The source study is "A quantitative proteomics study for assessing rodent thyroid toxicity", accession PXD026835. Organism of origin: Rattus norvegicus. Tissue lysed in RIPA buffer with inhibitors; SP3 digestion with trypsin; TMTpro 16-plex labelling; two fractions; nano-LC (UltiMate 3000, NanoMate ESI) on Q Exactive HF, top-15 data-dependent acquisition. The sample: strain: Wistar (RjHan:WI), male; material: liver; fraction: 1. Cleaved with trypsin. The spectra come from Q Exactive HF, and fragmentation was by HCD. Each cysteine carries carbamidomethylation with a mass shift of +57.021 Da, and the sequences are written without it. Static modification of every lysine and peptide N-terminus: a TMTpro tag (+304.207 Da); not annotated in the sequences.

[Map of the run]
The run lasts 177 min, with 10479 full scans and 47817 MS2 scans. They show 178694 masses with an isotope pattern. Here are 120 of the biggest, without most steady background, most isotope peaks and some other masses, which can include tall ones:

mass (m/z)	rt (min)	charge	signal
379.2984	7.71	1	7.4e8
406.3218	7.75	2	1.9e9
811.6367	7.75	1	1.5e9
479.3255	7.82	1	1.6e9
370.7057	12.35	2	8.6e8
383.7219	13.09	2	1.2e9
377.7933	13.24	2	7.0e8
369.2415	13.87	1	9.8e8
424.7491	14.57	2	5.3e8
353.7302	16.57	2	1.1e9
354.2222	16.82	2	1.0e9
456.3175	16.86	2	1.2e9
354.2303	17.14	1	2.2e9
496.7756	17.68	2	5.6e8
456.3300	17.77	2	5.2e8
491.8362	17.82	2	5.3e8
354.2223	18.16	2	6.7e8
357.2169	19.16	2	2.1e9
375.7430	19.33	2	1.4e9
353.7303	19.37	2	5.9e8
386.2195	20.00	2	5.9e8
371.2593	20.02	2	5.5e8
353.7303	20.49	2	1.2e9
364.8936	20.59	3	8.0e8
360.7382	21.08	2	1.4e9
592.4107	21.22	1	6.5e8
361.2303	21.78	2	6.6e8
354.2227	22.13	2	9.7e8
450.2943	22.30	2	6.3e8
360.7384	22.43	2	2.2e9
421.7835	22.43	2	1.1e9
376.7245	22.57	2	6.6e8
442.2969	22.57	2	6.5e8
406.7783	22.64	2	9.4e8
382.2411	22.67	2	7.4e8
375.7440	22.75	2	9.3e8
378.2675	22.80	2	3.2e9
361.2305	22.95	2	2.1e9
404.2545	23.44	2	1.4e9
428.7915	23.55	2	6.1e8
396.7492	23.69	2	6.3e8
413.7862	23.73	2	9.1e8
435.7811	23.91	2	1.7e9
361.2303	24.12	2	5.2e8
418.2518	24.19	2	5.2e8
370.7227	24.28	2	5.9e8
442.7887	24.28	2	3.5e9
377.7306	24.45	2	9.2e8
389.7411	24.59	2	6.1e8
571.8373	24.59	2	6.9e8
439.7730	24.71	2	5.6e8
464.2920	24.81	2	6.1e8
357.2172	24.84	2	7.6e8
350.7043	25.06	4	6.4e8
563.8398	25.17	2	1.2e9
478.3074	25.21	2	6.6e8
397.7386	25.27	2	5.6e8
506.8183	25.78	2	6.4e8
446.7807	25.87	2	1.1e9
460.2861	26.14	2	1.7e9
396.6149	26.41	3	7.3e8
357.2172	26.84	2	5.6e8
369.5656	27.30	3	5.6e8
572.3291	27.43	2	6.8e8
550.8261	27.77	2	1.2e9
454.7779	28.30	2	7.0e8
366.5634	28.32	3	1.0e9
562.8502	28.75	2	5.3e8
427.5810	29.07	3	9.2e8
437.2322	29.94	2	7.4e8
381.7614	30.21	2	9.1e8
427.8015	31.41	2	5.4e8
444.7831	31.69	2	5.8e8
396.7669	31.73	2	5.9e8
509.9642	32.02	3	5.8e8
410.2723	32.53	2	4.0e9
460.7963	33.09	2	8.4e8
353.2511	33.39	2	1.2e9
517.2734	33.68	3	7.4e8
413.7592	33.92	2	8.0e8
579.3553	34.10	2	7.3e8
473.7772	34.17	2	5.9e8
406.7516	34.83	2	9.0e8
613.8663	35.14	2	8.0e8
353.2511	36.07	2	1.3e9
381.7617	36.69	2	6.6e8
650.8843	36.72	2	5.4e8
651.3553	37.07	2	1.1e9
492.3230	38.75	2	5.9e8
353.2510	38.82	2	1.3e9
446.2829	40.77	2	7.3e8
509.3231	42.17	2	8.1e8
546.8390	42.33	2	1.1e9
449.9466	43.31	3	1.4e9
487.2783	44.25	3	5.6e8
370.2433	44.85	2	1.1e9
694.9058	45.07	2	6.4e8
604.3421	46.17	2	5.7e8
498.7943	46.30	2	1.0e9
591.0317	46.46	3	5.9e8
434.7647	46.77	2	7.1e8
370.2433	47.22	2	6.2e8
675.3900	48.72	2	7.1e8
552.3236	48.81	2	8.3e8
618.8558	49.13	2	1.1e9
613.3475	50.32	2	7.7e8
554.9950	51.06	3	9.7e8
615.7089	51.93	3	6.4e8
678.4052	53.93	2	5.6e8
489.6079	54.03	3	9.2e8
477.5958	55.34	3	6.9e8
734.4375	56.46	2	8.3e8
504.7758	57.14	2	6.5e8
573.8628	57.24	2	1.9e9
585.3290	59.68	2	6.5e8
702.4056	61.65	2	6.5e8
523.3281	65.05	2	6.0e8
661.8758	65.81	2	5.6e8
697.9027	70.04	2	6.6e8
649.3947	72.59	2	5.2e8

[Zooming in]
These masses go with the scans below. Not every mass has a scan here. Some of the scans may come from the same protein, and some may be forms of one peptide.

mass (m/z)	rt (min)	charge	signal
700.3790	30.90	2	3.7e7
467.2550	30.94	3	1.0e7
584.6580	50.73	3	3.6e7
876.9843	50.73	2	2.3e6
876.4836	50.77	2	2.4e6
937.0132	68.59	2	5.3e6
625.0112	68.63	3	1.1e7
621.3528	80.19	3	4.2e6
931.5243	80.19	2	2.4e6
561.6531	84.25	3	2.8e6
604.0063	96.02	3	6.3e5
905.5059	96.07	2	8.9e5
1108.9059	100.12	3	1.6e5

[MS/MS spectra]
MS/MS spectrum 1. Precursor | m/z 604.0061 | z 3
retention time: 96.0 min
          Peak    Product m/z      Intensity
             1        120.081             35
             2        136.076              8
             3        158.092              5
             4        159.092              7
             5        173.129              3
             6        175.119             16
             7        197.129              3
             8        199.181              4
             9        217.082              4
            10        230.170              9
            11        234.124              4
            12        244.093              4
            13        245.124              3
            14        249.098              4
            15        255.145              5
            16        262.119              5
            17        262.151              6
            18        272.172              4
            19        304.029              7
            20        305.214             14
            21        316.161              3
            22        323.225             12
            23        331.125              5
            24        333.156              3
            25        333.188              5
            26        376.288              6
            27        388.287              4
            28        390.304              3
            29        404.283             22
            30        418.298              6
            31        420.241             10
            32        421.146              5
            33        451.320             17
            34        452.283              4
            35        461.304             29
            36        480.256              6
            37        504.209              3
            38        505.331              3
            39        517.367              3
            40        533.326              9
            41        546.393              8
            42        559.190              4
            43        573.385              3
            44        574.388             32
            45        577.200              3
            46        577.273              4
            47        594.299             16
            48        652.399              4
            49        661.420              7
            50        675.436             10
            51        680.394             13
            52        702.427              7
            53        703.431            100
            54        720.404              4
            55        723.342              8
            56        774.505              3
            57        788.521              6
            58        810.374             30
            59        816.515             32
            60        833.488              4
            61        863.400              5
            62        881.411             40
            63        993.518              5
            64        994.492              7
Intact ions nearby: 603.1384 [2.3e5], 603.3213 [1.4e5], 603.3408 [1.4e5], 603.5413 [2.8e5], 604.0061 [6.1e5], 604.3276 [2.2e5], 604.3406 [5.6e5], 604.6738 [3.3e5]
Top candidate: VGLELIASENFASR - 0.99
Source protein: Serine hydroxymethyltransferase (Shmt1, Q6TXG7)
Peaks accounted for: y1 +R at 175.119, y2 +S at 262.151, y3 +A at 333.188, y4 +F at 480.256, y5 +N at 594.299, y6 +E at 723.342, y7 +S at 810.374, y8 +A at 881.411, y9 +I at 994.492, b1 +V at 404.283, b2 +G at 461.304, b3 +L at 574.388, b4 +E at 703.431, b5 +L at 816.515, y1-NH3 at 158.092, y2-NH3 at 245.124, y3-NH3 at 316.161, y5-NH3 at 577.273, y8-H2O at 863.400, a1 at 376.288, a3 at 546.393, a4 at 675.436, a5 at 788.521, SE internal at 217.082, NF-CO internal at 234.124, EN internal at 244.093, NF internal at 262.119, SEN internal at 331.125, NFA internal at 333.156, Imm-F at 120.081, whole tag at 305.214
Another precursor seems to contribute: DLFHCLSFTIPR, 3+, precursor 603.99. Ions: y2 at 272.172, b2 at 533.326, b3 at 680.394, y6 at 720.404, y7 at 833.488, y8 at 993.518

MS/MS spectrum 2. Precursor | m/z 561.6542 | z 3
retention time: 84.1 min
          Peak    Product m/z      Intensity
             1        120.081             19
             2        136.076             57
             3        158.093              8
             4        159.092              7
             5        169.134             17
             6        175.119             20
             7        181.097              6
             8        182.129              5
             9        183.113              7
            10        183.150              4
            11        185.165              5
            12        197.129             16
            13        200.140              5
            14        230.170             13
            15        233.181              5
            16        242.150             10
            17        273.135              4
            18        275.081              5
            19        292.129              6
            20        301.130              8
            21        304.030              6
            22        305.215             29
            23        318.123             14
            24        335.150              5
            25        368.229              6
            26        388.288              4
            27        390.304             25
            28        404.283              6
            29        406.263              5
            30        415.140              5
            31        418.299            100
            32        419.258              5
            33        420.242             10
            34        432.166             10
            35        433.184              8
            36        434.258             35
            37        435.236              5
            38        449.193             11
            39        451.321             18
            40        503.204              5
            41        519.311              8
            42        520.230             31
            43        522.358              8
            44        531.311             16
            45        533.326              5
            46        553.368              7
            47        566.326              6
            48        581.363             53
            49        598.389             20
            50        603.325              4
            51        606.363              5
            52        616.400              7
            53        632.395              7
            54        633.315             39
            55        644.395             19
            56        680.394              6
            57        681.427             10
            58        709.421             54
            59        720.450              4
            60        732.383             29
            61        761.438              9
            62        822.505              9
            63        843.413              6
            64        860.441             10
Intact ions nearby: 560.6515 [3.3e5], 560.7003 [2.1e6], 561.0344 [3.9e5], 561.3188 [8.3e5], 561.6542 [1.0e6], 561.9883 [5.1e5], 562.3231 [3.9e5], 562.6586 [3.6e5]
Top candidate: IYQLQVLANCR at M+1 - 0.99
Source protein: Serine hydroxymethyltransferase (Shmt1, Q6TXG7)
Peaks accounted for: y1 +R at 175.119, y2 +C at 335.150, y3 +N at 449.193, y4 +A at 520.230, y5 +L at 633.315, y6 +V at 732.383, y7 +Q at 860.441, b1 +I at 418.299, b2 +Y at 581.363, b3 +Q at 709.421, b4 +L at 822.505, y1-NH3 at 158.093, y2-NH3 at 318.123, y3-NH3 at 432.166, y4-NH3 at 503.204, y7-NH3 at 843.413, a1 at 390.304, a2 at 553.368, a3 at 681.427, QL internal at 242.150, NC internal at 275.081, YQ internal at 292.129, Imm-Y at 136.076, whole tag at 305.215

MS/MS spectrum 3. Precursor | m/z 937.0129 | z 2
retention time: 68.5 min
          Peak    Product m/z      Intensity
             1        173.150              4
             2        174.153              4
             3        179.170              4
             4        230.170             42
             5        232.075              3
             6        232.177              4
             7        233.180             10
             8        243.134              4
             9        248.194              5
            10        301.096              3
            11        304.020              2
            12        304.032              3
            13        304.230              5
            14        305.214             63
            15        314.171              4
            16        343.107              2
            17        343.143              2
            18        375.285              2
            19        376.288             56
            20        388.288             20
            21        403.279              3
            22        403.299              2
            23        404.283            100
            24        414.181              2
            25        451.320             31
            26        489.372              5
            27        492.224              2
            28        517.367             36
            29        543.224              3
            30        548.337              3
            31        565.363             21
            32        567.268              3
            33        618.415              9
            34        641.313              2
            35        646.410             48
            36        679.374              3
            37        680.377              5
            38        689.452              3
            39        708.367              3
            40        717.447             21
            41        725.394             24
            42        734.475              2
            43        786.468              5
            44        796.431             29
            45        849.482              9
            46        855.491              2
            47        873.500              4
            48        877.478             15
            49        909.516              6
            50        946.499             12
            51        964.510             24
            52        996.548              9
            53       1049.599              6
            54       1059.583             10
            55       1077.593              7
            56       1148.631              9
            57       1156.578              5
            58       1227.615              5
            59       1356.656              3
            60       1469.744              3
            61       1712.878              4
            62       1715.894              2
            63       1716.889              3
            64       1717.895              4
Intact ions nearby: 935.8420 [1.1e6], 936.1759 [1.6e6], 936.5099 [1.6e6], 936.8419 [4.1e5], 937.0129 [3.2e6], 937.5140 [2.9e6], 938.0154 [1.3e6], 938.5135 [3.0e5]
Top candidate: VLEACSIACNK - 0.99
Source protein: Serine hydroxymethyltransferase (Shmt1, Q6TXG7)
Peaks accounted for: y1 +K at 451.320, y2 +N at 565.363, y3 +C at 725.394, y4 +A at 796.431, y5 +I at 909.516, y6 +S at 996.548, y7 +C at 1156.578, y8 +A at 1227.615, y9 +E at 1356.656, y10 +L at 1469.744, b1 +V at 404.283, b2 +L at 517.367, b3 +E at 646.410, b4 +A at 717.447, b5 +C at 877.478, b6 +S at 964.510, b7 +I at 1077.593, b8 +A at 1148.631, y2-NH3 at 548.337, y3-NH3 at 708.367, b6-H2O at 946.499, b7-H2O at 1059.583, a1 at 376.288, a2 at 489.372, a3 at 618.415, a4 at 689.452, a5 at 849.482, a7 at 1049.599, AC internal at 232.075, LE internal at 243.134, LEA internal at 314.171, whole tag at 305.214

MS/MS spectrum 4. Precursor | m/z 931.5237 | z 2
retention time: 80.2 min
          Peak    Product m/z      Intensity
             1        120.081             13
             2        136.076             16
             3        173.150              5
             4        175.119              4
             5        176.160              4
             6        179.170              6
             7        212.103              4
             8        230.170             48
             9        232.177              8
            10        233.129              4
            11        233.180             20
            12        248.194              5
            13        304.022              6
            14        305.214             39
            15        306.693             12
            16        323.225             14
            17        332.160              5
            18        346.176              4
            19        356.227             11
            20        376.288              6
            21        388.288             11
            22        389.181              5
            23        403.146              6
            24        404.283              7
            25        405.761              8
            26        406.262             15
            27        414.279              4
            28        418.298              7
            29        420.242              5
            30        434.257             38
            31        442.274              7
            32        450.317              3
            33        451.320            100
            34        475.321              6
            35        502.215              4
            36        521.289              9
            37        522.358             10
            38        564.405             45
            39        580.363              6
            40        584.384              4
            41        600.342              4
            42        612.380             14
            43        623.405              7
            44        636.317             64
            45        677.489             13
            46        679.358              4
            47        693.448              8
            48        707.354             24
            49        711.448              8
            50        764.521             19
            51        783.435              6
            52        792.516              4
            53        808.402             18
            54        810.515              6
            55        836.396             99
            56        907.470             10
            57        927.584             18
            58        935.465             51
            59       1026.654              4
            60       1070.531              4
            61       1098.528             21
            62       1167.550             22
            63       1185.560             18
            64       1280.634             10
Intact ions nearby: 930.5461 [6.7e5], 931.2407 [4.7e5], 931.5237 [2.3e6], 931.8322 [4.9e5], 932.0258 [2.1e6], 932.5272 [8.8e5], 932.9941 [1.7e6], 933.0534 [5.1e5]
Top candidate: ESDAEVYSIIK - 0.99
Source protein: Serine hydroxymethyltransferase (Shmt1, Q6TXG7)
Peaks accounted for: y1 +K at 451.320, y2 +I at 564.405, y3 +I at 677.489, y4 +S at 764.521, y5 +Y at 927.584, y6 +V at 1026.654, b1 +E at 434.257, b2 +S at 521.289, b3 +D at 636.317, b4 +A at 707.354, b5 +E at 836.396, b6 +V at 935.465, b7 +Y at 1098.528, b8 +S at 1185.560, b8-H2O at 1167.550, b9-H2O at 1280.634, a1 at 406.262, a4 at 679.358, a5 at 808.402, a6 at 907.470, a7 at 1070.531, SDAE internal at 403.146, Imm-Y at 136.076, whole tag at 305.214

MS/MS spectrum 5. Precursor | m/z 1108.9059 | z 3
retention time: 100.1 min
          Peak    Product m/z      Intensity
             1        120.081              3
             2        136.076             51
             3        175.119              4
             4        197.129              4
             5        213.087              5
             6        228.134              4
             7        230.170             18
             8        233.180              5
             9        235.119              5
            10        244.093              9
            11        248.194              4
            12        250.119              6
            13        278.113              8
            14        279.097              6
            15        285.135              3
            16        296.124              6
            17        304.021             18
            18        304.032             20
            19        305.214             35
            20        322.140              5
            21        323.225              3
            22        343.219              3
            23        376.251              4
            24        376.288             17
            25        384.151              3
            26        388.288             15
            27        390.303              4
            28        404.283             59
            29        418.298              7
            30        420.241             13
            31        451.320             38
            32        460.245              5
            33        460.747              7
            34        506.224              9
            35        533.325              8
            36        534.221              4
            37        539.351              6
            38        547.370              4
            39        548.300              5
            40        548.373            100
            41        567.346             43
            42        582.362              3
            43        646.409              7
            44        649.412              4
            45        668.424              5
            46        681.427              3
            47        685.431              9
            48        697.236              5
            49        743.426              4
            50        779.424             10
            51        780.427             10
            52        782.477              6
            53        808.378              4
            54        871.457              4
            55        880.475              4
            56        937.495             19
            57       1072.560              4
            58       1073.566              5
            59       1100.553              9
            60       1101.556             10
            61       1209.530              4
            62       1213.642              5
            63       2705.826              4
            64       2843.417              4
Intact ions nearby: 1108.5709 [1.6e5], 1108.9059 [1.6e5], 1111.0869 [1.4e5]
Top candidate: VYPDTGYINYDQLEENASLFHPK at M+3 - 0.90
Source protein: Serine hydroxymethyltransferase (Shmt1, Q6TXG7)
Peaks accounted for: y1 +K at 451.320, y2 +P at 548.373, y3 +H at 685.431, y3²⁺ at 343.219, b1 +V at 404.283, b2 +Y at 567.346, b4 +PD at 779.424, b5 +T at 880.475, b6 +G at 937.495, b7 +Y at 1100.553, b8 +I at 1213.642, a1 at 376.288, a2 at 539.351, a7 at 1072.560, PD internal at 213.087, IN internal at 228.134, HP internal at 235.119, DQ internal at 244.093, NY-CO internal at 250.119, NY internal at 278.113, YD internal at 279.097, FH internal at 285.135, TGY internal at 322.140, INYD internal at 506.224, PDTGY internal at 534.221, Imm-F at 120.081, Imm-Y at 136.076, whole tag at 305.214, b4 iso1 at 780.427, a7 iso1 at 1073.566, b7 iso1 at 1101.556

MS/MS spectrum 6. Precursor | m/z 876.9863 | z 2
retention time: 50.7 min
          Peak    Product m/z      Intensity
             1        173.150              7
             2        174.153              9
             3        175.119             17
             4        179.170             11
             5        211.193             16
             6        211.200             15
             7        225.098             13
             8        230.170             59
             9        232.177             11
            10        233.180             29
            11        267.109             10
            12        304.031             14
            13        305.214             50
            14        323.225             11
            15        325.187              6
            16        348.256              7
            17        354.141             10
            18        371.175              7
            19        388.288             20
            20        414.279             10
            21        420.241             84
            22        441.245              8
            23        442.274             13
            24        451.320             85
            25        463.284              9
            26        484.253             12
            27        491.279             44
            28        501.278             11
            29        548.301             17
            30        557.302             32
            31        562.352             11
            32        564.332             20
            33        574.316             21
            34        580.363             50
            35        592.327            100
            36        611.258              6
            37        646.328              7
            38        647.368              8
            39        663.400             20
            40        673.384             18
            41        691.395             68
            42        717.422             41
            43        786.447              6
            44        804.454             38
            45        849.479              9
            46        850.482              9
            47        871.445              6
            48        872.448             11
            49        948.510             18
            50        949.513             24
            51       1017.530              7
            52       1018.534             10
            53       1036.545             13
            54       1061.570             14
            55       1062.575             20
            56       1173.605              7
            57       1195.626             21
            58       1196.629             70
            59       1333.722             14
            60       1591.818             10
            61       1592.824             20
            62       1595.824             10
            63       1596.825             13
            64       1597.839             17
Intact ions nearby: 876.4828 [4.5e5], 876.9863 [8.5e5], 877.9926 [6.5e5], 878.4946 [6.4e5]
Top candidate: DATVWASHEK at M+1 - 0.99
Source protein: Serine hydroxymethyltransferase (Shmt1, Q6TXG7)
Peaks accounted for: y1 +K at 451.320, y2 +E at 580.363, y3 +H at 717.422, y4 +S at 804.454, y6 +WA at 1061.570, b1 +D at 420.241, b2 +A at 491.279, b3 +T at 592.327, b4 +V at 691.395, b6 +WA at 948.510, y2-H2O at 562.352, y4-H2O at 786.447, b3-H2O at 574.316, b4-H2O at 673.384, b7-H2O at 1017.530, a2 at 463.284, a3 at 564.332, a4 at 663.400, SH internal at 225.098, HE internal at 267.109, SHE internal at 354.141, whole tag at 305.214, b6 iso1 at 949.513, b7-H2O iso1 at 1018.534, y6 iso1 at 1062.575

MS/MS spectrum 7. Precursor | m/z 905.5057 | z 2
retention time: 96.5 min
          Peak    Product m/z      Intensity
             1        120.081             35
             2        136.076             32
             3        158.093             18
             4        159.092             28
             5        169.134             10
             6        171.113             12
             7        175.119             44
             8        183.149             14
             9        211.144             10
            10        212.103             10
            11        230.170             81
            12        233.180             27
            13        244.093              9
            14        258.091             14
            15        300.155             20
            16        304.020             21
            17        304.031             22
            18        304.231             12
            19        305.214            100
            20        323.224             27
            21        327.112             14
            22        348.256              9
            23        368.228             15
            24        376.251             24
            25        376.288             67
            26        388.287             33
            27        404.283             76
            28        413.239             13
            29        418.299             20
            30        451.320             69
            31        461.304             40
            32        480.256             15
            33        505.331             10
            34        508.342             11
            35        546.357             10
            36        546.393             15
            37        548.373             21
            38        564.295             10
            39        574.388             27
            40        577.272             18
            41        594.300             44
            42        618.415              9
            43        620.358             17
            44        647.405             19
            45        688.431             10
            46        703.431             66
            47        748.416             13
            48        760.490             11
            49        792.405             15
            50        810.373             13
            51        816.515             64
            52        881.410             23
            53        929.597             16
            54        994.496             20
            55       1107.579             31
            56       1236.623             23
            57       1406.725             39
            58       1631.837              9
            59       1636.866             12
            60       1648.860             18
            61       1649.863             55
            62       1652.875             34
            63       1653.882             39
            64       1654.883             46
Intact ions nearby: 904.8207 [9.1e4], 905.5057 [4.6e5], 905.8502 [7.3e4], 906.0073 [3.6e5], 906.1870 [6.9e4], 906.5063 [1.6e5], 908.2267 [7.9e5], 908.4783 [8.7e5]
Same neutral mass as scan 1, in a different charge state and at about the same time. Recurring here: scan 1's b4, b5, y1, y4, y5, y7, y8 and y9.
Top candidate: VGLELIASENFASR - 0.99
Source protein: Serine hydroxymethyltransferase (Shmt1, Q6TXG7)
Peaks accounted for: y1 +R at 175.119, y4 +FAS at 480.256, y5 +N at 594.300, y7 +SE at 810.373, y8 +A at 881.410, y9 +I at 994.496, y10 +L at 1107.579, y11 +E at 1236.623, y13 +GL at 1406.725, b1 +V at 404.283, b2 +G at 461.304, b3 +L at 574.388, b4 +E at 703.431, b5 +L at 816.515, b6 +I at 929.597, y1-NH3 at 158.093, y5-NH3 at 577.272, a1 at 376.288, a3 at 546.393, GL internal at 171.113, EN internal at 244.093, GLE internal at 300.155, GLEL internal at 413.239, Imm-F at 120.081, whole tag at 305.214

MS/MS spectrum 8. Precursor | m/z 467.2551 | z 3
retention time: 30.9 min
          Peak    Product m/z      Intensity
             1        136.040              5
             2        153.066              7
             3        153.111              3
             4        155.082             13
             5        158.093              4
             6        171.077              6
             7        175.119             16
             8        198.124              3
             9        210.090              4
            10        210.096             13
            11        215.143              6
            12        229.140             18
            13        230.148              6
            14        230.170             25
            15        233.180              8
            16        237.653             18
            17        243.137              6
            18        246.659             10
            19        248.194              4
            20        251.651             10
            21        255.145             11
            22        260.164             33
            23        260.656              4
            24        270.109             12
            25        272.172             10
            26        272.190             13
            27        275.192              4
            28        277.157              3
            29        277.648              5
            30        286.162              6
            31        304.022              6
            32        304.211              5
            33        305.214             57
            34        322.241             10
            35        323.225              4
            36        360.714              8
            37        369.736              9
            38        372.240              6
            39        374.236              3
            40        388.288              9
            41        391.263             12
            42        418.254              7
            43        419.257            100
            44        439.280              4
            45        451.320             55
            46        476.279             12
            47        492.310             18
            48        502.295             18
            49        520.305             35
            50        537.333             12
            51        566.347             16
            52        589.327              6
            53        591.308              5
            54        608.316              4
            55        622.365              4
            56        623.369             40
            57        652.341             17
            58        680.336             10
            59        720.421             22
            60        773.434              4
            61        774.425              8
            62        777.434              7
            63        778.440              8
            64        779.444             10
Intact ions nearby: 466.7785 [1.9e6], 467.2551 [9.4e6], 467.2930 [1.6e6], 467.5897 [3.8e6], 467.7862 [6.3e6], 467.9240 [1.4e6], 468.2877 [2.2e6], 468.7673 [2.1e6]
Top candidate: NTCPGDK - 0.99
Source protein: Serine hydroxymethyltransferase (Shmt1, Q6TXG7)
Peaks accounted for: y1 +K at 451.320, y2 +D at 566.347, y3 +G at 623.369, y4 +P at 720.421, y4²⁺ at 360.714, b1 +N at 419.257, b2 +T at 520.305, b3 +C at 680.336, b2-H2O at 502.295, a1 at 391.263, a2 at 492.310, a3 at 652.341, PG internal at 155.082, PGD internal at 270.109, whole tag at 305.214

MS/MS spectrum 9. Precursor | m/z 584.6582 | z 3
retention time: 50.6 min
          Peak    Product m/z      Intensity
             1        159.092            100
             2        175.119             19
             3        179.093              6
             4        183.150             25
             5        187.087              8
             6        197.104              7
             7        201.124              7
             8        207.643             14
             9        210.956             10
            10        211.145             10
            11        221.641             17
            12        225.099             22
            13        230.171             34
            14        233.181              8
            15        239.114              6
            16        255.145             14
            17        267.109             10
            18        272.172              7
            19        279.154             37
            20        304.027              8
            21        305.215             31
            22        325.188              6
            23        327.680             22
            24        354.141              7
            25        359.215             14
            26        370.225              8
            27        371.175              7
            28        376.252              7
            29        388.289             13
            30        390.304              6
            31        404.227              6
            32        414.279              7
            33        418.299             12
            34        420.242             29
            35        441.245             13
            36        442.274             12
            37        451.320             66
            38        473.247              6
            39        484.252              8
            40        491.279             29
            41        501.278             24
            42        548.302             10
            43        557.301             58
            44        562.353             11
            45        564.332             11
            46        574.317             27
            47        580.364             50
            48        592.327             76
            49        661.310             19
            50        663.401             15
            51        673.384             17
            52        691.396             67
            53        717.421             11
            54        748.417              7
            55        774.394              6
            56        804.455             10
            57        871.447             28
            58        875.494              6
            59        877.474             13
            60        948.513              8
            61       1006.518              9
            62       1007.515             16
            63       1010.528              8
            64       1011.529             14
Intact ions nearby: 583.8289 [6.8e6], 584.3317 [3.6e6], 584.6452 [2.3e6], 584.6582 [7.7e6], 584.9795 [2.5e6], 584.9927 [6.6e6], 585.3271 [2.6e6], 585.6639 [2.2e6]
Top candidate: DATVWASHEK - 0.99
Source protein: Serine hydroxymethyltransferase (Shmt1, Q6TXG7)
Peaks accounted for: y1 +K at 451.320, y2 +E at 580.364, y3 +H at 717.421, y3²⁺ at 359.215, y4 +S at 804.455, y5 +A at 875.494, b1 +D at 420.242, b2 +A at 491.279, b3 +T at 592.327, b4 +V at 691.396, b5 +W at 877.474, b6 +A at 948.513, y2-H2O at 562.353, b3-H2O at 574.317, b4-H2O at 673.384, a3 at 564.332, a4 at 663.401, SH-CO internal at 197.104, TV internal at 201.124, SH internal at 225.099, HE-CO internal at 239.114, HE internal at 267.109, SHE internal at 354.141, Imm-W at 159.092, whole tag at 305.215

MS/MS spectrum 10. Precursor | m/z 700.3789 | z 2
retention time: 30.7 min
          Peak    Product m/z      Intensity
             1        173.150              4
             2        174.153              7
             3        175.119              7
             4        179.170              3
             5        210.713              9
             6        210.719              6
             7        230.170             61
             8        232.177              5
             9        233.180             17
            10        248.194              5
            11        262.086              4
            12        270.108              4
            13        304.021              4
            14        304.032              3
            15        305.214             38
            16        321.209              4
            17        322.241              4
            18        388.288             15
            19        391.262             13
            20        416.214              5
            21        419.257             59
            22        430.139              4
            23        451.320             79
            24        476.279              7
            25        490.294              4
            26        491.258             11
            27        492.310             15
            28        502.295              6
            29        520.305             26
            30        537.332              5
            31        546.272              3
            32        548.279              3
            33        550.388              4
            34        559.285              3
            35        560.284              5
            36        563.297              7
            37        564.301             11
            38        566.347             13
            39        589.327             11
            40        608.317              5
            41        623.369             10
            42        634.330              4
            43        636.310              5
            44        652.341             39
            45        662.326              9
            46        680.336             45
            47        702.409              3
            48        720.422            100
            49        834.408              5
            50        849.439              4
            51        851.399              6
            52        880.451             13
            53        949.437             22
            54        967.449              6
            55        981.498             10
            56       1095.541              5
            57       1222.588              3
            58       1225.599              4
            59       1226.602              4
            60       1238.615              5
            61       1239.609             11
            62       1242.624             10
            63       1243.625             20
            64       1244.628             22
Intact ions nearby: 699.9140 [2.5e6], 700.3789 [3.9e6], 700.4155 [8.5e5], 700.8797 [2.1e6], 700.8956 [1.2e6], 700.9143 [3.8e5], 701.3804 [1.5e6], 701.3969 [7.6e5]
The same neutral mass as scan 8, at another charge and at about the same time. Shared peaks include scan 8's b1, b2, b3, y1, y2, y3 and y4.
Top candidate: NTCPGDK - 0.99
Source protein: Serine hydroxymethyltransferase (Shmt1, Q6TXG7)
Peaks accounted for: y1 +K at 451.320, y2 +D at 566.347, y3 +G at 623.369, y4 +P at 720.422, y5 +C at 880.451, y6 +T at 981.498, y6²⁺ at 491.258, b1 +N at 419.257, b2 +T at 520.305, b3 +C at 680.336, b5 +PG at 834.408, b6 +D at 949.437, y4-H2O at 702.409, b2-H2O at 502.295, b3-H2O at 662.326, a1 at 391.262, a2 at 492.310, a3 at 652.341, TC internal at 262.086, PGD internal at 270.108, CPGD internal at 430.139, whole tag at 305.214

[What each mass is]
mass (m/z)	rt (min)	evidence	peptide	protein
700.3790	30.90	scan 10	NTCPGDK	Shmt1
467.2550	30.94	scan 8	NTCPGDK	Shmt1
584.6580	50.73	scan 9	DATVWASHEK	Shmt1
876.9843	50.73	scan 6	DATVWASHEK at M+1	Shmt1
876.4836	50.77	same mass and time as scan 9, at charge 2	DATVWASHEK	Shmt1
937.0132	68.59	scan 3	VLEACSIACNK	Shmt1
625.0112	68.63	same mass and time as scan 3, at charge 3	VLEACSIACNK	Shmt1
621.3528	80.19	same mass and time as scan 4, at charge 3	ESDAEVYSIIK	Shmt1
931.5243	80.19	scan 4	ESDAEVYSIIK	Shmt1
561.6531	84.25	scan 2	IYQLQVLANCR at M+1	Shmt1
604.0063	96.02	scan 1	VGLELIASENFASR	Shmt1
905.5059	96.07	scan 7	VGLELIASENFASR	Shmt1
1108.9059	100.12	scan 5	VYPDTGYINYDQLEENASLFHPK at M+3	Shmt1

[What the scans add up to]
- Scans 1, 2, 3, 4, 5, 6, 7, 8, 9 and 10: 7 peptides of Serine hydroxymethyltransferase (Shmt1, Q6TXG7). These scans cover residues 208-217, 225-235, 243-256, 371-393, 523-533 and 573-590 of its 681 residues.